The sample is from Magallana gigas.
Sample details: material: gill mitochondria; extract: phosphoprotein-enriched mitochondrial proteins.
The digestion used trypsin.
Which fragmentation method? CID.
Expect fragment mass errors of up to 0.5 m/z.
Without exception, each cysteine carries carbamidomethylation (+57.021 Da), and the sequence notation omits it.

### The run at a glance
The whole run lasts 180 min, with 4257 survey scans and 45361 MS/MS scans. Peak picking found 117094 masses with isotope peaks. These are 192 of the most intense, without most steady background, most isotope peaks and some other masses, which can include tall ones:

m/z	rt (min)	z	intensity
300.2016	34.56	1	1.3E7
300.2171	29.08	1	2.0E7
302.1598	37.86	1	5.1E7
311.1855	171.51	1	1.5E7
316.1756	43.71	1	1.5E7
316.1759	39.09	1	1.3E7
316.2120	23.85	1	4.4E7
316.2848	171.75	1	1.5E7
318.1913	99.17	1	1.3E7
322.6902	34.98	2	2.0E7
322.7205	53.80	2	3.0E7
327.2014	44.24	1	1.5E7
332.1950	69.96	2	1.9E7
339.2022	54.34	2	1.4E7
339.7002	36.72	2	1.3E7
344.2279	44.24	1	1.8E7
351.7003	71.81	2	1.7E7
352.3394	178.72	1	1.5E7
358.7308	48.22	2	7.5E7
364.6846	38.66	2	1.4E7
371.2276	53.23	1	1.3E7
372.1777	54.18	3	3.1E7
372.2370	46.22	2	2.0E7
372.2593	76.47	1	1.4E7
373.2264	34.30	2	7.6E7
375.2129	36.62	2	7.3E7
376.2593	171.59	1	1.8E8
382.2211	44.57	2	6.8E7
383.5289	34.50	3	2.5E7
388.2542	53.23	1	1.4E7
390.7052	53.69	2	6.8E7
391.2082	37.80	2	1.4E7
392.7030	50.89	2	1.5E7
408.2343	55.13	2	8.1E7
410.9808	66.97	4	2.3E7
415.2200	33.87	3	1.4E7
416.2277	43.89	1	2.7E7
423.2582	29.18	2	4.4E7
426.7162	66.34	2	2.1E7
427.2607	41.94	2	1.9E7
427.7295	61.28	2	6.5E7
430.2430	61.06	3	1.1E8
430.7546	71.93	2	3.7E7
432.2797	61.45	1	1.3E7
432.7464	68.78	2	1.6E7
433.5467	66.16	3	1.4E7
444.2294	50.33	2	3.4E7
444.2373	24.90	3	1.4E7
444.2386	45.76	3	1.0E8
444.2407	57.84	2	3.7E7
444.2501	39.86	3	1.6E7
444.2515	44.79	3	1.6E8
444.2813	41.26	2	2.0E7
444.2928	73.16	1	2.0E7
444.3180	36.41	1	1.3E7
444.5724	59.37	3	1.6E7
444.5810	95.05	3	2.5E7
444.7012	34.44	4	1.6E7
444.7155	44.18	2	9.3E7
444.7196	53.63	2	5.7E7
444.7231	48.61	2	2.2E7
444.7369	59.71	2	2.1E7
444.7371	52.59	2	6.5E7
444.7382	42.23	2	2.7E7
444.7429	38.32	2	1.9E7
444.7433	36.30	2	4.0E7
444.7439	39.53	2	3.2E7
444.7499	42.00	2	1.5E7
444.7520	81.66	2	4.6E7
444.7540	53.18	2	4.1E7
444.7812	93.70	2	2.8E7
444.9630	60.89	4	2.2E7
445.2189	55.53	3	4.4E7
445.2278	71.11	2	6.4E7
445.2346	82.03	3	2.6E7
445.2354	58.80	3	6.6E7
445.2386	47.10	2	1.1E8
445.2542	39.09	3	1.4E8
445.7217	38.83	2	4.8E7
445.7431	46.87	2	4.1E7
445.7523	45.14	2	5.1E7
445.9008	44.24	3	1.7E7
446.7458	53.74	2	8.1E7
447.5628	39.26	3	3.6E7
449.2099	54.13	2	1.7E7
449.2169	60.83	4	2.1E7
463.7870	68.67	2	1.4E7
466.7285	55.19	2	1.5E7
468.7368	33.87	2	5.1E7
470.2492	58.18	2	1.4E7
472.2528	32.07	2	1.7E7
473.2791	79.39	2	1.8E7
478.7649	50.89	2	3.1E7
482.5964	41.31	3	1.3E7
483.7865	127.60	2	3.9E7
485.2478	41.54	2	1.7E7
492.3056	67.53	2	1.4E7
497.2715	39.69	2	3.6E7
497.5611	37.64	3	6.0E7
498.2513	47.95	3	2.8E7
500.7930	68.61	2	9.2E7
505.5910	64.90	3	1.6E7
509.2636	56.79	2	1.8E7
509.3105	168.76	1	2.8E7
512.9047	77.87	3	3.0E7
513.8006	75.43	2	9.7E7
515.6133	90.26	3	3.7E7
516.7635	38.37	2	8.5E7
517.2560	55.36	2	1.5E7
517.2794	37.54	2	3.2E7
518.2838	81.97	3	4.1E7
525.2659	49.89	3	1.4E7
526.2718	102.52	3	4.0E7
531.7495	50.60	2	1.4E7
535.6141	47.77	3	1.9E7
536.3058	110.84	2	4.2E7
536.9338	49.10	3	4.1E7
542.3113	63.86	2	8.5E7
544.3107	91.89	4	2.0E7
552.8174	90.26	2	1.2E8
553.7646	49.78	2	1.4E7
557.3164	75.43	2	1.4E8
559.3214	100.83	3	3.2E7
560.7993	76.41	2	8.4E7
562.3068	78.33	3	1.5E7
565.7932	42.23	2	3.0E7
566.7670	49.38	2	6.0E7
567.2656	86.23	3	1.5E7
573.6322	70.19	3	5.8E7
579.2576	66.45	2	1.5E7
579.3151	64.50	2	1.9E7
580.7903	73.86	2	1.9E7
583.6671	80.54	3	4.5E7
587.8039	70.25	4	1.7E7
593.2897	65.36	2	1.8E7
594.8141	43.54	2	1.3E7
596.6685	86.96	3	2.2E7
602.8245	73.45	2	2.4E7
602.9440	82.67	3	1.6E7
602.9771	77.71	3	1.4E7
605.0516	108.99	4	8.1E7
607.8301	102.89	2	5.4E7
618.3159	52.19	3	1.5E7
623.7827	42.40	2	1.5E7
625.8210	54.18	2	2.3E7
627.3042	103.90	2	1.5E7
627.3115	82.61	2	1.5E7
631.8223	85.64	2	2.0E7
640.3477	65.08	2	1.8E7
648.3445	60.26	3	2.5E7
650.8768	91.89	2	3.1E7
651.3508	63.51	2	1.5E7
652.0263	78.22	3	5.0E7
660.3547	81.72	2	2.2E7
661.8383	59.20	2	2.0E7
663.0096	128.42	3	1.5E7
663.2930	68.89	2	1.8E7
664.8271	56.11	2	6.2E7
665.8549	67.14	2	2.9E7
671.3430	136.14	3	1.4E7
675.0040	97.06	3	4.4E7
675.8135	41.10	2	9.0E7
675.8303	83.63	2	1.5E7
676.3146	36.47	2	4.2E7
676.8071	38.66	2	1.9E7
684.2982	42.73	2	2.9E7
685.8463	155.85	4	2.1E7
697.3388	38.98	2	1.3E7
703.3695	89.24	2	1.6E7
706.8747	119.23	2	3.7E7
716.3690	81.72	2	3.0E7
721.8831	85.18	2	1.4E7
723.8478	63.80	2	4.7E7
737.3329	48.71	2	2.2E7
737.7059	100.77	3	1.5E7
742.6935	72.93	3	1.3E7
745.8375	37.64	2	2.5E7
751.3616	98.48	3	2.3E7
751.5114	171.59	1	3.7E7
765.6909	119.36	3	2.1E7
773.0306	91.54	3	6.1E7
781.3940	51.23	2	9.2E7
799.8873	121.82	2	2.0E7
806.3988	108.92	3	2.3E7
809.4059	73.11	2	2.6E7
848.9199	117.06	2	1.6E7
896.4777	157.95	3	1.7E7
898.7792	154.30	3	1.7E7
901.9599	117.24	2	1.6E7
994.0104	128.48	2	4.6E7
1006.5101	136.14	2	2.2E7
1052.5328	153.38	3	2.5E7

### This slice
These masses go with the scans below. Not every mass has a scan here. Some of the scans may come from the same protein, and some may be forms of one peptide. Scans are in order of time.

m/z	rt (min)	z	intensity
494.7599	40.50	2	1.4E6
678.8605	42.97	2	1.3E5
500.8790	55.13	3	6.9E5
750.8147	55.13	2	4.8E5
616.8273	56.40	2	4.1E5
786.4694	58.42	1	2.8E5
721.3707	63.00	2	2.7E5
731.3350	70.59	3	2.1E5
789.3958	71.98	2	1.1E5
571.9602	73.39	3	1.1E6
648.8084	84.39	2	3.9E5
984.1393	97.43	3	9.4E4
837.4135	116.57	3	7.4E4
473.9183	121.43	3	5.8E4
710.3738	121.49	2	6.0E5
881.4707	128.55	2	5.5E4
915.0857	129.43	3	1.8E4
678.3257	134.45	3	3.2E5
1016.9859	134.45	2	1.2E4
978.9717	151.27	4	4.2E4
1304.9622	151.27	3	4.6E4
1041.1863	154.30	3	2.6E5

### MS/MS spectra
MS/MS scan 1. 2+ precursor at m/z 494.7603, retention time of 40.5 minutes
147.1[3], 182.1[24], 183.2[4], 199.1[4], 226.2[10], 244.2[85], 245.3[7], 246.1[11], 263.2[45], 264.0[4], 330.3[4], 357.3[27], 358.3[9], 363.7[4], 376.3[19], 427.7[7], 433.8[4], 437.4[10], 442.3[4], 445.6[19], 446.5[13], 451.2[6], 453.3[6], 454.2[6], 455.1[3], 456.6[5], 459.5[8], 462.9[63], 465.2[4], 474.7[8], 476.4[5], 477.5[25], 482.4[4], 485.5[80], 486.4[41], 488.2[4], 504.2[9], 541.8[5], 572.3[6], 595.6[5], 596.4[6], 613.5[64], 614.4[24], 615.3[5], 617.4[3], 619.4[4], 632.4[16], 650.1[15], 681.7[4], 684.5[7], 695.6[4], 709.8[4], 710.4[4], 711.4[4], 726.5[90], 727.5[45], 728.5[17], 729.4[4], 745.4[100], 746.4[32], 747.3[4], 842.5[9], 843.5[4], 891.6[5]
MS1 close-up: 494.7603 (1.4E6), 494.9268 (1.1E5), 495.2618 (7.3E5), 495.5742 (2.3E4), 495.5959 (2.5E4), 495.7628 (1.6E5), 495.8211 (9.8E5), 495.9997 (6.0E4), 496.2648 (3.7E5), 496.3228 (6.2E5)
Matched peaks: 745.4 (b(6)), 726.5 (y(6)), 244.2 (y(2)), 485.5 (y(4)), 613.5 (y(5)), 263.2 (b(2)), 727.5 (y(6) M+1), 746.4 (b(6) M+1), 357.3 (y(3)), 614.4 (y(5) M+1), 376.3 (b(3)), 632.4 (b(5)), 246.1 (b(2)-NH3), 437.4 (y(7)^2+), 226.2 (y(2)-H2O), 358.3 (y(3) M+1), 504.2 (b(4)), 842.5 (b(7)), 596.4 (y(5)-NH3), 843.5 (b(7) M+1), 147.1 (y(1))
Rank 1: DM(ox)IQQLPK - confident
Protein: ATP synthase subunit b (A0A8W8J0D1, Magallana gigas)

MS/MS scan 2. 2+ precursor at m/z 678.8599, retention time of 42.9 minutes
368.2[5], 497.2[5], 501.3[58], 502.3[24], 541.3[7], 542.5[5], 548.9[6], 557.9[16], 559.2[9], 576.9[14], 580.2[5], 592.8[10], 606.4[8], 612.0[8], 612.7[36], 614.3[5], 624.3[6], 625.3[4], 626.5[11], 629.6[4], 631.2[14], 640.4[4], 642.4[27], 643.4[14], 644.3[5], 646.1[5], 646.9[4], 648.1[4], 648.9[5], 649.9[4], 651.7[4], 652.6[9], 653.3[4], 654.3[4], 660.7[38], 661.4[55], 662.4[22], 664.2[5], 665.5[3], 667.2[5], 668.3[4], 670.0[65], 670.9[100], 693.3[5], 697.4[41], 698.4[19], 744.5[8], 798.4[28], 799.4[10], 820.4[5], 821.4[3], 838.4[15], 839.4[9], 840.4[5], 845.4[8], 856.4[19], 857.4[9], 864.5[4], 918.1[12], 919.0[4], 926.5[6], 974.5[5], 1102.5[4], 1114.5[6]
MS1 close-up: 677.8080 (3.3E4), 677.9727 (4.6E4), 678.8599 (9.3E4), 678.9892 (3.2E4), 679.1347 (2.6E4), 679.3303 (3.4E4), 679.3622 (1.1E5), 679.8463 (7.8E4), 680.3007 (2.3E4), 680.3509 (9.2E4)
Matched peaks: 670.0 (precursor-H2O^2+), 501.3 (y(4)), 697.4 (y(6)), 798.4 (y(7)), 642.4 (b(6)-H2O), 502.3 (y(4) M+1), 698.4 (y(6) M+1), 856.4 (b(8)), 557.9 (y(10)^2+), 838.4 (b(8)-H2O), 643.4 (b(6)-H2O M+1), 799.4 (y(7) M+1), 857.4 (b(8) M+1), 559.2 (b(5)), 541.3 (b(5)-H2O), 926.5 (y(8)), 1114.5 (y(10)), 614.3 (y(11)^2+)
Rank 1: EISTQTPVPQTR - confident
Protein: Uncharacterized protein (CGI_10013370, K1PRS1, Magallana gigas)

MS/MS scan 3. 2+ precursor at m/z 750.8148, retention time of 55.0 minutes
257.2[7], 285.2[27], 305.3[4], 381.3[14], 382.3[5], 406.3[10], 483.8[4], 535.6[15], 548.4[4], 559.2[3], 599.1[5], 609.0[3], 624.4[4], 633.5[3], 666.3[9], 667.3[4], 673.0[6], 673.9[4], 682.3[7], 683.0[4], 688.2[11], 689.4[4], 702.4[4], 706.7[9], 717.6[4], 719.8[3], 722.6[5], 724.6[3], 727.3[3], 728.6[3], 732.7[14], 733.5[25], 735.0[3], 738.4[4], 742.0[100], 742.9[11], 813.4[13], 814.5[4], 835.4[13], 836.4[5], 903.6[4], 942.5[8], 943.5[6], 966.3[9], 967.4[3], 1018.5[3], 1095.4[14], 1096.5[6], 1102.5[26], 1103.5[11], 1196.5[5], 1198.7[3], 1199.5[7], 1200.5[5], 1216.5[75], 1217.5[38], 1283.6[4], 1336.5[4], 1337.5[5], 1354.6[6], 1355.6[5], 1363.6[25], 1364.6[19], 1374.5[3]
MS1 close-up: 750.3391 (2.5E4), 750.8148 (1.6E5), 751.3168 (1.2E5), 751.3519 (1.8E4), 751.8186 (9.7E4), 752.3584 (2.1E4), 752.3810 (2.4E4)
Matched peaks: 742.0 (precursor-H2O^2+), 1216.5 (y(10)), 1217.5 (y(10) M+1), 285.2 (b(2)), 1102.5 (y(9)), 1363.6 (y(11)), 1364.6 (y(11) M+1), 1095.4 (b(8)), 381.3 (b(3)-H2O), 813.4 (y(7)), 835.4 (b(6)), 688.2 (b(5)), 1103.5 (y(9) M+1), 406.3 (y(4)), 966.3 (b(7)), 666.3 (y(6)), 942.5 (y(8)), 1199.5 (y(10)-NH3), 257.2 (a(2)), 682.3 (y(11)^2+), 1096.5 (b(8) M+1), 1354.6 (b(11)), 1196.5 (b(9)), 1200.5 (y(10)-NH3 M+1), 1355.6 (b(11) M+1), 1337.5 (b(11)-NH3), 836.4 (b(6) M+1), 814.5 (y(7) M+1), 305.3 (y(3)), 667.3 (y(6) M+1), 1336.5 (b(11)-H2O), 1283.6 (b(10)), 967.4 (b(7) M+1), 559.2 (b(4))
Rank 1: HFNCEFMETSAK - confident
Protein: small monomeric GTPase (A0A8W8LJN0, Magallana gigas)

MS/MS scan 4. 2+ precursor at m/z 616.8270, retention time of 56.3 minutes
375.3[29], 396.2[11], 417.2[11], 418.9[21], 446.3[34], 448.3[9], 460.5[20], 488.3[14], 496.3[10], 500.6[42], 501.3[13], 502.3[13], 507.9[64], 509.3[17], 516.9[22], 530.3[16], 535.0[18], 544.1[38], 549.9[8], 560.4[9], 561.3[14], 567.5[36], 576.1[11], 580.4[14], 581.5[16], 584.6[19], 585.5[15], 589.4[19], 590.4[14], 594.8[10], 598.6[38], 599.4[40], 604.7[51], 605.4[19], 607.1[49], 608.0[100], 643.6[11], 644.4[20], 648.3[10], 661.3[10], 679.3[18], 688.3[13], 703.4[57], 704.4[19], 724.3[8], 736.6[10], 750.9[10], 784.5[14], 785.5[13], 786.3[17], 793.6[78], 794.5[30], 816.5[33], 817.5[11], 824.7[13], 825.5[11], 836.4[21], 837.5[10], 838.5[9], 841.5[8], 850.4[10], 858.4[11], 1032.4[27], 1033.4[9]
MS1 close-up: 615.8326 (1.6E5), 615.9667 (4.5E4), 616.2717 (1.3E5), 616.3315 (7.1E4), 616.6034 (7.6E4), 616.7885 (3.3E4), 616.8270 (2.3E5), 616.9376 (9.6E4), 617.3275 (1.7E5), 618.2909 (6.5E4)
Matched peaks: 608.0 (precursor-H2O^2+), 703.4 (y(6)), 816.5 (y(7)), 375.3 (y(3)), 516.9 (y(9)^2+), 644.4 (b(6)), 589.4 (y(5)), 704.4 (y(6) M+1), 530.3 (b(5)), 488.3 (y(4)), 817.5 (y(7) M+1), 417.2 (b(4)), 858.4 (b(8)), 560.4 (y(10)^2+)
Rank 1: LSSEINTIAER - confident
Protein: SH3 domain-containing protein (A0A8W8NG42, Magallana gigas)

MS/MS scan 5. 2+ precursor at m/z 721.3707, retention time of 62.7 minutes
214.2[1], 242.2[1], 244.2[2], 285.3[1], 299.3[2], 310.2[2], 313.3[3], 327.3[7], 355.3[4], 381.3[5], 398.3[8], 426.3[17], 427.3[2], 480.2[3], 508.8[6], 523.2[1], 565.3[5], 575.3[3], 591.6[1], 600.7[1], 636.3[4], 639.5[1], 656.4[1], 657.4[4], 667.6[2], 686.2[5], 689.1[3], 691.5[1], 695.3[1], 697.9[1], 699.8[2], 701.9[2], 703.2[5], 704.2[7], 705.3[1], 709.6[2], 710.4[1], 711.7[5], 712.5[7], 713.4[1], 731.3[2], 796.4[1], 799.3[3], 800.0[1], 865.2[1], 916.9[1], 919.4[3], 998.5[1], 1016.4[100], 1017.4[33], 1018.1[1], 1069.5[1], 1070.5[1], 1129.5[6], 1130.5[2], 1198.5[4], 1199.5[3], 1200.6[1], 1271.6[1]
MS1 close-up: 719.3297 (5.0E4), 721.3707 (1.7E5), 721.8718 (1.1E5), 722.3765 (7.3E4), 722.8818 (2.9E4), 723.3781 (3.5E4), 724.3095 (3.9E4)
Matched peaks: 1016.4 (y(9)), 1017.4 (y(9) M+1), 426.3 (b(5)), 398.3 (a(5)), 712.5 (precursor-H2O^2+), 508.8 (y(9)^2+), 1129.5 (y(10)), 565.3 (y(10)^2+), 636.3 (y(12)^2+), 1198.5 (b(12)), 355.3 (y(3)-H2O), 919.4 (y(8)), 1199.5 (b(12) M+1), 313.3 (b(4)), 731.3 (y(6)), 427.3 (b(5) M+1), 1130.5 (y(10) M+1), 1069.5 (b(11)), 1070.5 (b(11) M+1)
Rank 1: VAAALPGMEQTEPK - confident
Protein: Ras-related protein Rab-6A (A0A8W8J054, Magallana gigas)

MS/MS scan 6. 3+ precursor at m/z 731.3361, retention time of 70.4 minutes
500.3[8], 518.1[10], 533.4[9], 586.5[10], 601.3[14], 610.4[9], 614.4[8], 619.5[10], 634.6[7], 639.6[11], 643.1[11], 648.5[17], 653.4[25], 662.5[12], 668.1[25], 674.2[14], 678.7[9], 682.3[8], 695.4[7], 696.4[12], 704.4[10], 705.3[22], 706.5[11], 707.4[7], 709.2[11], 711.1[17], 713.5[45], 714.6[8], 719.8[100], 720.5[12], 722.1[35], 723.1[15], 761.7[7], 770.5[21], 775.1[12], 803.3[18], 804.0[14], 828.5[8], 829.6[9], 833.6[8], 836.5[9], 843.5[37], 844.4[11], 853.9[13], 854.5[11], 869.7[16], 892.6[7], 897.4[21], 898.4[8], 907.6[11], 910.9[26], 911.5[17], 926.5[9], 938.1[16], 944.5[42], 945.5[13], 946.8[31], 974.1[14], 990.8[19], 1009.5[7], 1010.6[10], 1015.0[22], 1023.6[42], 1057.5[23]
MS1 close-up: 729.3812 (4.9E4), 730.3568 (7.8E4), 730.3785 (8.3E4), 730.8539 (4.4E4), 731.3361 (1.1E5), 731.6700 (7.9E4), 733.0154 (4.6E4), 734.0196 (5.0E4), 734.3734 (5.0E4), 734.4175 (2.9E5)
Matched peaks: 1023.6 (b(17)^2+), 653.4 (y(5)), 1057.5 (y(8)), 770.5 (b(13)^2+), 897.4 (y(7)), 648.5 (b(11)^2+), 974.1 (b(16)^2+), 907.6 (b(8)), 586.5 (y(9)^2+), 678.7 (y(11)^2+), 836.5 (b(7)), 898.4 (y(7) M+1), 892.6 (b(15)^2+), 695.4 (a(6))
Rank 1: QAHLCILANNCDEPM(ox)YVK - confident
Protein: 40S ribosomal protein S12 (CGI_10028202, K1R8C6, Magallana gigas)

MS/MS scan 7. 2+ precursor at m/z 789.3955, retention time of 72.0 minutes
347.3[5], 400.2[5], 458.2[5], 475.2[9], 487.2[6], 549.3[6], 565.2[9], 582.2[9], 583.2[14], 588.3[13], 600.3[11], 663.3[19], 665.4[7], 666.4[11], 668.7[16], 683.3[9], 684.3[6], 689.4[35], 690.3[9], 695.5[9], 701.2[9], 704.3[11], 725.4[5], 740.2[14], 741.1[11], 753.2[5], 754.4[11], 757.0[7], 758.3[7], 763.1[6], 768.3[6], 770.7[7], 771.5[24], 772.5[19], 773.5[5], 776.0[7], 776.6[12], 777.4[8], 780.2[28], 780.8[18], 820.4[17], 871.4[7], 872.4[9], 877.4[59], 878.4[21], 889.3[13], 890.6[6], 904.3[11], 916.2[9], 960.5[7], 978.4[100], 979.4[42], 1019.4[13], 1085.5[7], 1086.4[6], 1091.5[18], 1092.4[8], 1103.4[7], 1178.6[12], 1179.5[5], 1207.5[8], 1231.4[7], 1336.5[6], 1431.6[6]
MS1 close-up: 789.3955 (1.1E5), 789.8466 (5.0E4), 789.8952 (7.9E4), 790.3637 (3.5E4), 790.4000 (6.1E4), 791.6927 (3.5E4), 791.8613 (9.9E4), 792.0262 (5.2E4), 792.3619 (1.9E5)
Matched peaks: 978.4 (y(9)), 877.4 (y(8)), 979.4 (y(9) M+1), 689.4 (y(6)), 780.2 (precursor-H2O^2+), 878.4 (y(8) M+1), 1091.5 (y(10)), 820.4 (y(7)), 583.2 (b(6)-NH3), 889.3 (b(9)), 588.3 (y(5)), 1178.6 (y(11)), 704.3 (y(13)^2+), 600.3 (b(6)), 690.3 (y(6) M+1), 872.4 (b(9)-NH3), 695.5 (y(13)-H2O^2+), 683.3 (b(7)-H2O), 582.2 (b(6)-H2O), 475.2 (y(4)), 701.2 (b(7)), 1092.4 (y(10) M+1), 1103.4 (b(11)), 1231.4 (b(12)), 1085.5 (b(11)-H2O), 960.5 (y(9)-H2O), 871.4 (b(9)-H2O), 487.2 (b(5)), 1431.6 (b(14)), 1179.5 (y(11) M+1), 458.2 (y(4)-NH3), 347.3 (y(3)), 400.2 (b(4))
Rank 1: VANDSITGMTLQEAK - confident
Protein: Mitochondrial import inner membrane translocase subunit Tim16 (A0A8W8KRV1, Magallana gigas)

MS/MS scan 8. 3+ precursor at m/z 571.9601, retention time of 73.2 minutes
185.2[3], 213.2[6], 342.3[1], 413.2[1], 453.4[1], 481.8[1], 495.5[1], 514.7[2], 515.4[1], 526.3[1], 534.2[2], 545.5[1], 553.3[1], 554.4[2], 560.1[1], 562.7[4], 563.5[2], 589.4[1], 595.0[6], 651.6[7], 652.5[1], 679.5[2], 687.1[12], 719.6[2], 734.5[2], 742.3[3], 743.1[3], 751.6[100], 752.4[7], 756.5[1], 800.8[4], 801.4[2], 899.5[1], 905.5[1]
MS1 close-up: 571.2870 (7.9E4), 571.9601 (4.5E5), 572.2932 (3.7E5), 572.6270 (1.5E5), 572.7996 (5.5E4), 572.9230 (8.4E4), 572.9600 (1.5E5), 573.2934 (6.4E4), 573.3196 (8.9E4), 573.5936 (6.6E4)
Matched peaks: 751.6 (y(13)^2+), 687.1 (y(12)^2+), 651.6 (y(11)^2+), 595.0 (y(10)^2+), 213.2 (b(2)), 800.8 (y(14)^2+), 185.2 (a(2)), 742.3 (y(13)-H2O^2+)
Rank 1: LVEALCAEHGINLM(ox)K - fairly confident
Protein: 40S ribosomal protein S12 (CGI_10028202, K1R8C6, Magallana gigas)

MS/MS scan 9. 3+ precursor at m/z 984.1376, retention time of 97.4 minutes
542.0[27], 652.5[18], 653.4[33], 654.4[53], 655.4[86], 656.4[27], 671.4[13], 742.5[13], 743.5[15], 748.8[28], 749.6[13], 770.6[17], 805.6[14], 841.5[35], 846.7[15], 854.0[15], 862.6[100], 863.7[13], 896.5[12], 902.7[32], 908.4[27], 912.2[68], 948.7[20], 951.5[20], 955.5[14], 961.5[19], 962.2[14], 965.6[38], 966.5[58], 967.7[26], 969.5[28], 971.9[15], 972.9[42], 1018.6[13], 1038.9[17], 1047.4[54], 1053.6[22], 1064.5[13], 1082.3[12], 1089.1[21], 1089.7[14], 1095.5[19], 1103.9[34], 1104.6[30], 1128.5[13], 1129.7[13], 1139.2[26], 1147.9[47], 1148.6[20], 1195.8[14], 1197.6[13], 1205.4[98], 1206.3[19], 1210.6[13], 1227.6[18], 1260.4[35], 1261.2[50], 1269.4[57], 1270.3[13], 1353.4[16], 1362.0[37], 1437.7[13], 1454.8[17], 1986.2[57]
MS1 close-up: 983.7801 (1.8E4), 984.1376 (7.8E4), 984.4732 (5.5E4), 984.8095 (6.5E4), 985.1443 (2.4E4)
Matched peaks: 862.6 (b(16)^2+), 1147.9 (y(22)^2+), 969.5 (b(9)), 951.5 (b(9)-H2O), 1227.6 (y(12) or b(24)^2+), 770.6 (b(7)), 1197.6 (b(11))
Rank 1: KGENVELQAMPLRTVGTSELVSGGCTCG - leaning
Protein: Ras-related protein Rab-6A (A0A8W8J054, Magallana gigas), if the peptide is right

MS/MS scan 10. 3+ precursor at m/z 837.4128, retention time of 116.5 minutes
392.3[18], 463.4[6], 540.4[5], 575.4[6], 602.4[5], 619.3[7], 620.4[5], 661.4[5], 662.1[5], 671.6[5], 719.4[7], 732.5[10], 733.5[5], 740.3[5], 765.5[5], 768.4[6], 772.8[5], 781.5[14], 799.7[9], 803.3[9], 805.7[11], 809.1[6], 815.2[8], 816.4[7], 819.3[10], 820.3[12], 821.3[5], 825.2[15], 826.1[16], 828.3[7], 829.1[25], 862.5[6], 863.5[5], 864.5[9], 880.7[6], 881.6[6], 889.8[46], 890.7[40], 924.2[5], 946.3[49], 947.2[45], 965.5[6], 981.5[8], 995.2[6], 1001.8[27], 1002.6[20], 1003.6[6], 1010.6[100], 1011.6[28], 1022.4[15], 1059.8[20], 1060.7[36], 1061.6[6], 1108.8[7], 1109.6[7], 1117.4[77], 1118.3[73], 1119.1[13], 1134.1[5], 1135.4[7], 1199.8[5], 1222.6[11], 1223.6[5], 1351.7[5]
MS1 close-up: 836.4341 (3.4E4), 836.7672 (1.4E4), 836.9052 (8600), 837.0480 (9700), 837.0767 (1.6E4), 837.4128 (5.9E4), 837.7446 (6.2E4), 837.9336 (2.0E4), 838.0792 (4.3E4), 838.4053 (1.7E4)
Matched peaks: 1010.6 (y(16)^2+), 1117.4 (y(18)^2+), 946.3 (y(15)^2+), 889.8 (y(14)^2+), 1001.8 (y(16)-H2O^2+), 1059.8 (y(17)^2+), 392.3 (b(3)), 825.2 (y(13)^2+), 820.3 (y(6)-H2O), 732.5 (b(6)), 799.7 (y(19)^3+), 619.3 (b(5)), 768.4 (y(12)^2+), 821.3 (y(6)-H2O M+1), 733.5 (b(6) M+1), 661.4 (y(10)^2+)
Rank 1: LYDVQIENVDLQLEN(deam)NYRDR - doubtful; or LYDVQIENVDLQ(deam)LENNYRDR - doubtful; or LYDVQIENVDLQLENN(deam)YRDR - doubtful
These differ only in where the modification sits.
Protein: ATP synthase subunit b (A0A8W8J0D1, Magallana gigas), if the peptide is right

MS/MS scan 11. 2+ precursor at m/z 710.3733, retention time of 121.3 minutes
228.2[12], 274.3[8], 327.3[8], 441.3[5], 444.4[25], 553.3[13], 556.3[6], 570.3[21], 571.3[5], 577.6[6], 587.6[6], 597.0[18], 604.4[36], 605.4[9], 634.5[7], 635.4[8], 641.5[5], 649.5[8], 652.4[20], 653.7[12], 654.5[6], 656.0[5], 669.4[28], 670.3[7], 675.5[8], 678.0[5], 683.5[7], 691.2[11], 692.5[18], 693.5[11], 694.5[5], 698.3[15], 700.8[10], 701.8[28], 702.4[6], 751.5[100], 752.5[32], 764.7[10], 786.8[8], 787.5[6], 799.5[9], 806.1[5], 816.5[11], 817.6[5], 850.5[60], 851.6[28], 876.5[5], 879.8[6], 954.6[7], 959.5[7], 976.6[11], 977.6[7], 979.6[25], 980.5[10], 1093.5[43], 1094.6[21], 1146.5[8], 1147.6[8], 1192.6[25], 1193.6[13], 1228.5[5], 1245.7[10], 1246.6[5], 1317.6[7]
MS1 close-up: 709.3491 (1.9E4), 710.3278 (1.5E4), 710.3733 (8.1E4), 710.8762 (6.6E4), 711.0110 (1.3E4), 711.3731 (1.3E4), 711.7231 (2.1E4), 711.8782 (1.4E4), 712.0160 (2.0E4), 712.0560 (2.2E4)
Matched peaks: 751.5 (y(6)), 850.5 (y(7)), 1093.5 (y(9)), 604.4 (y(5)), 752.5 (y(6) M+1), 669.4 (b(6)), 851.6 (y(7) M+1), 979.6 (y(8)), 1192.6 (y(10)), 444.4 (y(4)), 570.3 (b(5)), 1094.6 (y(9) M+1), 652.4 (b(6)-NH3), 597.0 (y(10)^2+), 1193.6 (y(10) M+1), 553.3 (b(5)-NH3), 228.2 (b(2)), 976.6 (b(8)), 816.5 (b(7)), 980.5 (y(8) M+1), 1245.7 (b(11)), 605.4 (y(5) M+1), 799.5 (b(7)-NH3), 1146.5 (b(10)), 327.3 (b(3)), 274.3 (y(2)), 977.6 (b(8) M+1), 670.3 (b(6) M+1), 959.5 (b(8)-NH3), 1246.6 (b(11) M+1), 441.3 (b(4)), 571.3 (b(5) M+1), 817.6 (b(7) M+1), 641.5 (a(6))
Rank 1: INVNEVFCGLVR - confident
Protein: small monomeric GTPase (A0A8W8LJN0, Magallana gigas)

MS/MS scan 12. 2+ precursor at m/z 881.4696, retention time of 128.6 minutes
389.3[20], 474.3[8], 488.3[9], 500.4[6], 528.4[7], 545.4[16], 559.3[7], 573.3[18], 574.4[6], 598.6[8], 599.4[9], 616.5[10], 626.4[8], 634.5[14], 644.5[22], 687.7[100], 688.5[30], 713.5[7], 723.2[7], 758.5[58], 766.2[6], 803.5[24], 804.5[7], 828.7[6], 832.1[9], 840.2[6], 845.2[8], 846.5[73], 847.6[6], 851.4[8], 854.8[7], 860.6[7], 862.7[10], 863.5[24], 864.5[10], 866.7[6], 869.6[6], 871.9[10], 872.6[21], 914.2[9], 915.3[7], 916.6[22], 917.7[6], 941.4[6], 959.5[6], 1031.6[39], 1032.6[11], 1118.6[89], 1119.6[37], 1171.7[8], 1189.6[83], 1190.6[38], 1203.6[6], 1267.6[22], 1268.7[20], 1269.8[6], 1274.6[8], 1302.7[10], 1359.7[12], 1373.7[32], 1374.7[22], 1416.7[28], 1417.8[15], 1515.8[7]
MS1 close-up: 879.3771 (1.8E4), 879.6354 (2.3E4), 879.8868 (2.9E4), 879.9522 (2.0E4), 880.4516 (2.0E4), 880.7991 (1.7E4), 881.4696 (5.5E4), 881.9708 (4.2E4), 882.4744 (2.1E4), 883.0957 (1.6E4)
Matched peaks: 1118.6 (y(10)), 1189.6 (y(11)), 846.5 (b(9)), 758.5 (y(15)^2+), 1031.6 (y(9)), 1190.6 (y(11) M+1), 1119.6 (y(10) M+1), 1373.7 (b(14)), 688.5 (y(6)), 1416.7 (y(14)), 803.5 (y(7)), 916.6 (y(8)), 644.5 (b(7)), 1374.7 (b(14) M+1), 872.6 (precursor-H2O^2+), 389.3 (y(3)), 573.3 (b(6)), 545.4 (a(6)), 1417.8 (y(14) M+1), 1359.7 (y(13)), 1032.6 (y(9) M+1), 1302.7 (y(12)), 832.1 (y(16)^2+), 488.3 (y(4)), 1274.6 (b(13)), 1171.7 (y(11)-H2O), 626.4 (b(7)-H2O), 559.3 (y(5)), 804.5 (y(7) M+1), 713.5 (b(8)-H2O), 1515.8 (y(15)), 574.4 (b(6) M+1), 941.4 (b(10)-H2O), 959.5 (b(10)), 847.6 (b(9) M+1), 917.7 (y(8) M+1), 1203.6 (b(12))
Rank 1: VFVGGLASDIDEAVLEK - confident
Protein: RRM domain-containing protein (A0A8W8IWP3, Magallana gigas)

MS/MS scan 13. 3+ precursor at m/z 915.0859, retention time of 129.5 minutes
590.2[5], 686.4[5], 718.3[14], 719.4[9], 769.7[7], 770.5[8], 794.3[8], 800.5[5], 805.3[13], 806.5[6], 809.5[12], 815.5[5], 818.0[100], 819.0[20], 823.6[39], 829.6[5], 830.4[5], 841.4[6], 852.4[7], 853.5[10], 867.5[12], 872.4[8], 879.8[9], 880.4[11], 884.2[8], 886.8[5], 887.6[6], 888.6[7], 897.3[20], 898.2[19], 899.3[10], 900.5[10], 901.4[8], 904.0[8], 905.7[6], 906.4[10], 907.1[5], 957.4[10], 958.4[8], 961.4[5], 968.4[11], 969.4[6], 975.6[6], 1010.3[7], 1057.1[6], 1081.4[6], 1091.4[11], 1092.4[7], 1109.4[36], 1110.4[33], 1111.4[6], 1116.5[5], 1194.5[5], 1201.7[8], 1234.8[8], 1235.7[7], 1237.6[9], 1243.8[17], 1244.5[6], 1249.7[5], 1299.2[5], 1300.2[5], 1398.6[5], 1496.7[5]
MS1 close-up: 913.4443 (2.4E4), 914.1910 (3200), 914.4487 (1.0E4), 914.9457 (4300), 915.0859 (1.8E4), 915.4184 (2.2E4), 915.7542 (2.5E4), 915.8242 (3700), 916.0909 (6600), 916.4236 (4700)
Matched peaks: 818.0 (y(15)^2+), 1109.4 (b(10)), 1243.8 (y(22)^2+), 718.3 (y(7)), 805.3 (y(8)), 867.5 (y(16)^2+), 968.4 (y(9)), 1091.4 (b(10)-H2O), 794.3 (b(7)), 1092.4 (b(10)-H2O M+1), 1010.3 (b(9)), 975.6 (y(18)^2+), 969.4 (y(9) M+1), 1057.1 (y(19)^2+), 590.2 (y(5)), 1299.2 (b(24)^2+), 1249.7 (b(23)^2+)
Rank 1: DAAPEFYDTVPTTGYFYSGANTEVK - fairly confident
Protein: PID domain-containing protein (A0A8W8K5I0, Magallana gigas)

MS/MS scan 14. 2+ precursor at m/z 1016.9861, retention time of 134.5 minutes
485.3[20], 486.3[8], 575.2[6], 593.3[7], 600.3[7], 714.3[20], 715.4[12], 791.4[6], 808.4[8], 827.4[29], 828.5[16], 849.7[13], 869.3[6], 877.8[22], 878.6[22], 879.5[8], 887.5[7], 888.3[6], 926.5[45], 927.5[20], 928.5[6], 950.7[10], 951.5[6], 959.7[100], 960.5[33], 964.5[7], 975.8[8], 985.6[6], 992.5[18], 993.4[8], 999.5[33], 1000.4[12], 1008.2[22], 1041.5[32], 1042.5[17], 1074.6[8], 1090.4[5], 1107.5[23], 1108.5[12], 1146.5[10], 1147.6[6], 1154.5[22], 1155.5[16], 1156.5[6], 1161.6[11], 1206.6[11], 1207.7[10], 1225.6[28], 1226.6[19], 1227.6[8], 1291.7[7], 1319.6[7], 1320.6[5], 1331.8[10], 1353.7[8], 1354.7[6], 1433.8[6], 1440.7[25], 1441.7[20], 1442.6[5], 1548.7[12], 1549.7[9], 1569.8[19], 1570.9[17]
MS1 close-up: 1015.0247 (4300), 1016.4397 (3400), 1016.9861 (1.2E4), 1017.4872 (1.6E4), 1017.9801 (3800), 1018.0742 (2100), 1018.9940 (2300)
Matched peaks: 959.7 (y(16)^2+), 926.5 (y(7)), 1041.5 (y(8)), 827.4 (y(6)), 1225.6 (y(10)), 1440.7 (y(12)), 1107.5 (b(10)), 1008.2 (precursor-H2O^2+), 1154.5 (y(9)), 485.3 (y(3)), 927.5 (y(7) M+1), 1441.7 (y(12) M+1), 714.3 (y(5)), 1226.6 (y(10) M+1), 1569.8 (y(13)), 992.5 (b(9)), 1042.5 (y(8) M+1), 1570.9 (y(13) M+1), 1155.5 (y(9) M+1), 828.5 (y(6) M+1), 849.7 (y(14)^2+), 1108.5 (b(10) M+1), 1548.7 (b(14)), 715.4 (y(5) M+1), 1206.6 (b(11)), 1207.7 (b(11) M+1), 1549.7 (b(14) M+1), 808.4 (b(7)), 1353.7 (y(11)), 993.4 (b(9) M+1), 486.3 (y(3) M+1), 600.3 (y(4)), 1319.6 (b(12)), 964.5 (a(9)), 593.3 (b(5)), 1291.7 (a(12)), 1354.7 (y(11) M+1), 575.2 (b(5)-H2O), 791.4 (b(7)-NH3), 1433.8 (b(13)), 1090.4 (b(10)-NH3), 1320.6 (b(12) M+1)
Rank 1: DYGKESQALDVLNDYFR - confident
Protein: 40S ribosomal protein S12 (CGI_10028202, K1R8C6, Magallana gigas)

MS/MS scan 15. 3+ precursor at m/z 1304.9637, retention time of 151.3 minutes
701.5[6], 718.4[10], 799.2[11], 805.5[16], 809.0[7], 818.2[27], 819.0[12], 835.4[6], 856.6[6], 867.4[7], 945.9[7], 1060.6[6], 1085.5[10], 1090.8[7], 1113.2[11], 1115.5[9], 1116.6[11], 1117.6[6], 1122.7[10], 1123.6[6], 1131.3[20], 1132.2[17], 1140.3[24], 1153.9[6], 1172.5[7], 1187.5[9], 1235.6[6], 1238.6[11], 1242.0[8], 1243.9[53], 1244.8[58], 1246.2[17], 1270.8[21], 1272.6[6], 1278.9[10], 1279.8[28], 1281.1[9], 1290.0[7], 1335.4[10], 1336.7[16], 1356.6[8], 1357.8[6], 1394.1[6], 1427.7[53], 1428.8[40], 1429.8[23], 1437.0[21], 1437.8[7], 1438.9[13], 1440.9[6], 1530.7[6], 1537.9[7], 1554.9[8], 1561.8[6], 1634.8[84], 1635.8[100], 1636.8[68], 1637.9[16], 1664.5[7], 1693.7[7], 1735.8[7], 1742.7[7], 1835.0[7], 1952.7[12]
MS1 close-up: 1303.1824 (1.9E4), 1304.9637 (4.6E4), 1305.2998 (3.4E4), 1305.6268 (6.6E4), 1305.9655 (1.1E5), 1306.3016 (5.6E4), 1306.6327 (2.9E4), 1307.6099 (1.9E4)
Against scan 13, this peptide measures about 1169.63 Da heavier. Shared peaks include that scan's y(7), y(8), y(15)^2+, y(16)^2+ and y(22)^2+.
Matched peaks: 1635.8 (b(16)-H2O), 1634.8 (y(15)), 1636.8 (b(16)-H2O M+1), 1243.9 (y(22)^2+), 1427.7 (b(14)), 1428.8 (b(14) M+1), 818.2 (y(15)^2+), 1140.3 (b(21)^2+), 805.5 (y(8)), 718.4 (y(7)), 1278.9 (y(11) or y(23)^2+), 1335.4 (y(12)), 1115.5 (y(10)), 1281.1 (b(24)-H2O^2+ or b(24)-NH3^2+), 1554.9 (b(28)^2+), 1356.6 (b(13)), 1537.9 (y(14)), 1835.0 (y(17)), 1090.8 (b(20)^2+), 1290.0 (b(24)^2+), 867.4 (y(16)^2+), 1357.8 (b(13) M+1), 701.5 (y(7)-NH3), 856.6 (b(8))
Rank 1: LQTGEVVESVKDAAPEFYDTVPTTGYFYSGANTEVK - fairly confident
Protein: PID domain-containing protein (A0A8W8K5I0, Magallana gigas)

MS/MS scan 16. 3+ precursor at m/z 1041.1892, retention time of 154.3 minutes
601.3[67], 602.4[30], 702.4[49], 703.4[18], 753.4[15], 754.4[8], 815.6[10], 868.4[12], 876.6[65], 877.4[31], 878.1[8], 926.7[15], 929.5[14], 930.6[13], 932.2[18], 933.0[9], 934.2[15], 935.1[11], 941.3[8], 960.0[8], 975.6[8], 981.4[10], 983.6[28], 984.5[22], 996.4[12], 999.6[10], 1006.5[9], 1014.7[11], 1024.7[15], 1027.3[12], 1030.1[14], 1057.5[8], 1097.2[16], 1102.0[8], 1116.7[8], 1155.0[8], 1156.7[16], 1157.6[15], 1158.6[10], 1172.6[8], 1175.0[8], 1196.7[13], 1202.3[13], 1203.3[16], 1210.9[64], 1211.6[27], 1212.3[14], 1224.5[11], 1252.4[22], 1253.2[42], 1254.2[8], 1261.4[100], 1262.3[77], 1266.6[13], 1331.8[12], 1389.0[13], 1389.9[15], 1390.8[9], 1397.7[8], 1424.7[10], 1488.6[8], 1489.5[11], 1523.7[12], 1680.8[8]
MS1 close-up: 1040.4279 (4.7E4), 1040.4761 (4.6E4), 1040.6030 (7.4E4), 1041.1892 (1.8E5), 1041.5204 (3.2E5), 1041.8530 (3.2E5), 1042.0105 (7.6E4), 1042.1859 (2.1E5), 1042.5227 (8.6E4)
Matched peaks: 1261.4 (b(21)^2+), 601.3 (y(5)), 1210.9 (b(20)^2+), 702.4 (y(6)), 602.4 (y(5) M+1), 983.6 (b(16)^2+), 1252.4 (b(21)-H2O^2+), 703.4 (y(6) M+1), 1156.7 (y(10)), 1097.2 (b(18)^2+), 934.2 (b(15)^2+), 929.5 (y(8)), 996.4 (b(8)), 1523.7 (b(12)), 1224.5 (b(10)), 815.6 (y(7)), 1488.6 (b(25)^2+), 1057.5 (y(9))
Rank 1: AELEKDYM(ox)IDWITNQVVQNITPDLEK - fairly confident
Protein: ATP synthase subunit b (A0A8W8J0D1, Magallana gigas)

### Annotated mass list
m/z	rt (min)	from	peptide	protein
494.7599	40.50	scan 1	DM(ox)IQQLPK	ATP synthase subunit b (A0A8W8J0D1)
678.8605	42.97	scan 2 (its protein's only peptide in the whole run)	EISTQTPVPQTR	Uncharacterized protein (K1PRS1) (rests on one peptide)
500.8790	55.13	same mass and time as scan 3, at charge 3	HFNCEFMETSAK	small monomeric GTPase (A0A8W8LJN0)
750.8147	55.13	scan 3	HFNCEFMETSAK	small monomeric GTPase (A0A8W8LJN0)
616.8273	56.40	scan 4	LSSEINTIAER	SH3 domain-containing protein (A0A8W8NG42)
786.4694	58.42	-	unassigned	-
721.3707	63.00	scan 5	VAAALPGMEQTEPK	Ras-related protein Rab-6A (A0A8W8J054)
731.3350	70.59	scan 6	QAHLCILANNCDEPM(ox)YVK	40S ribosomal protein S12 (K1R8C6)
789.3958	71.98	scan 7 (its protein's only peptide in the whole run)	VANDSITGMTLQEAK	Mitochondrial import inner membrane translocase subunit Tim16 (A0A8W8KRV1) (rests on one peptide)
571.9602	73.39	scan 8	LVEALCAEHGINLM(ox)K	40S ribosomal protein S12 (K1R8C6)
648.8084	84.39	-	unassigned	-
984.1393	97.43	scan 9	KGENVELQAMPLRTVGTSELVSGGCTCG (uncertain)	Ras-related protein Rab-6A (A0A8W8J054), if the peptide is right
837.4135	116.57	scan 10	LYDVQIENVDLQLEN(deam)NYRDR (only a guess)	ATP synthase subunit b (A0A8W8J0D1), if the peptide is right
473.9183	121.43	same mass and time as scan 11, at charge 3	INVNEVFCGLVR	small monomeric GTPase (A0A8W8LJN0)
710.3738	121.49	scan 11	INVNEVFCGLVR	small monomeric GTPase (A0A8W8LJN0)
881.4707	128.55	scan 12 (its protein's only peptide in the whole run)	VFVGGLASDIDEAVLEK	RRM domain-containing protein (A0A8W8IWP3) (rests on one peptide)
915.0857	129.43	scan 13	DAAPEFYDTVPTTGYFYSGANTEVK	PID domain-containing protein (A0A8W8K5I0)
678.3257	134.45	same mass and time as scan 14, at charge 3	DYGKESQALDVLNDYFR	40S ribosomal protein S12 (K1R8C6)
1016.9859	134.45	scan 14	DYGKESQALDVLNDYFR	40S ribosomal protein S12 (K1R8C6)
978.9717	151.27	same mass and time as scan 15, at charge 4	LQTGEVVESVKDAAPEFYDTVPTTGYFYSGANTEVK	PID domain-containing protein (A0A8W8K5I0)
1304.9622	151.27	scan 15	LQTGEVVESVKDAAPEFYDTVPTTGYFYSGANTEVK	PID domain-containing protein (A0A8W8K5I0)
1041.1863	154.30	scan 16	AELEKDYM(ox)IDWITNQVVQNITPDLEK	ATP synthase subunit b (A0A8W8J0D1)

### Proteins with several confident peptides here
- Scans 1 and 16: 2 peptides of ATP synthase subunit b (A0A8W8J0D1, Magallana gigas). These scans cover residues 294-301 and 344-369 of its 388 residues. Scan 10 may belong here too.
- Scans 3 and 11: 2 peptides of small monomeric GTPase (A0A8W8LJN0, Magallana gigas). These scans cover residues 142-153 and 156-167 of its 191 residues.
- Scans 6, 8 and 14: 3 peptides of 40S ribosomal protein S12 (CGI_10028202, K1R8C6, Magallana gigas). These scans cover residues 51-83 and 118-134 of its 137 residues.
- Scans 13 and 15: 2 peptides of PID domain-containing protein (A0A8W8K5I0, Magallana gigas). These scans cover residues 278-313 of its 669 residues.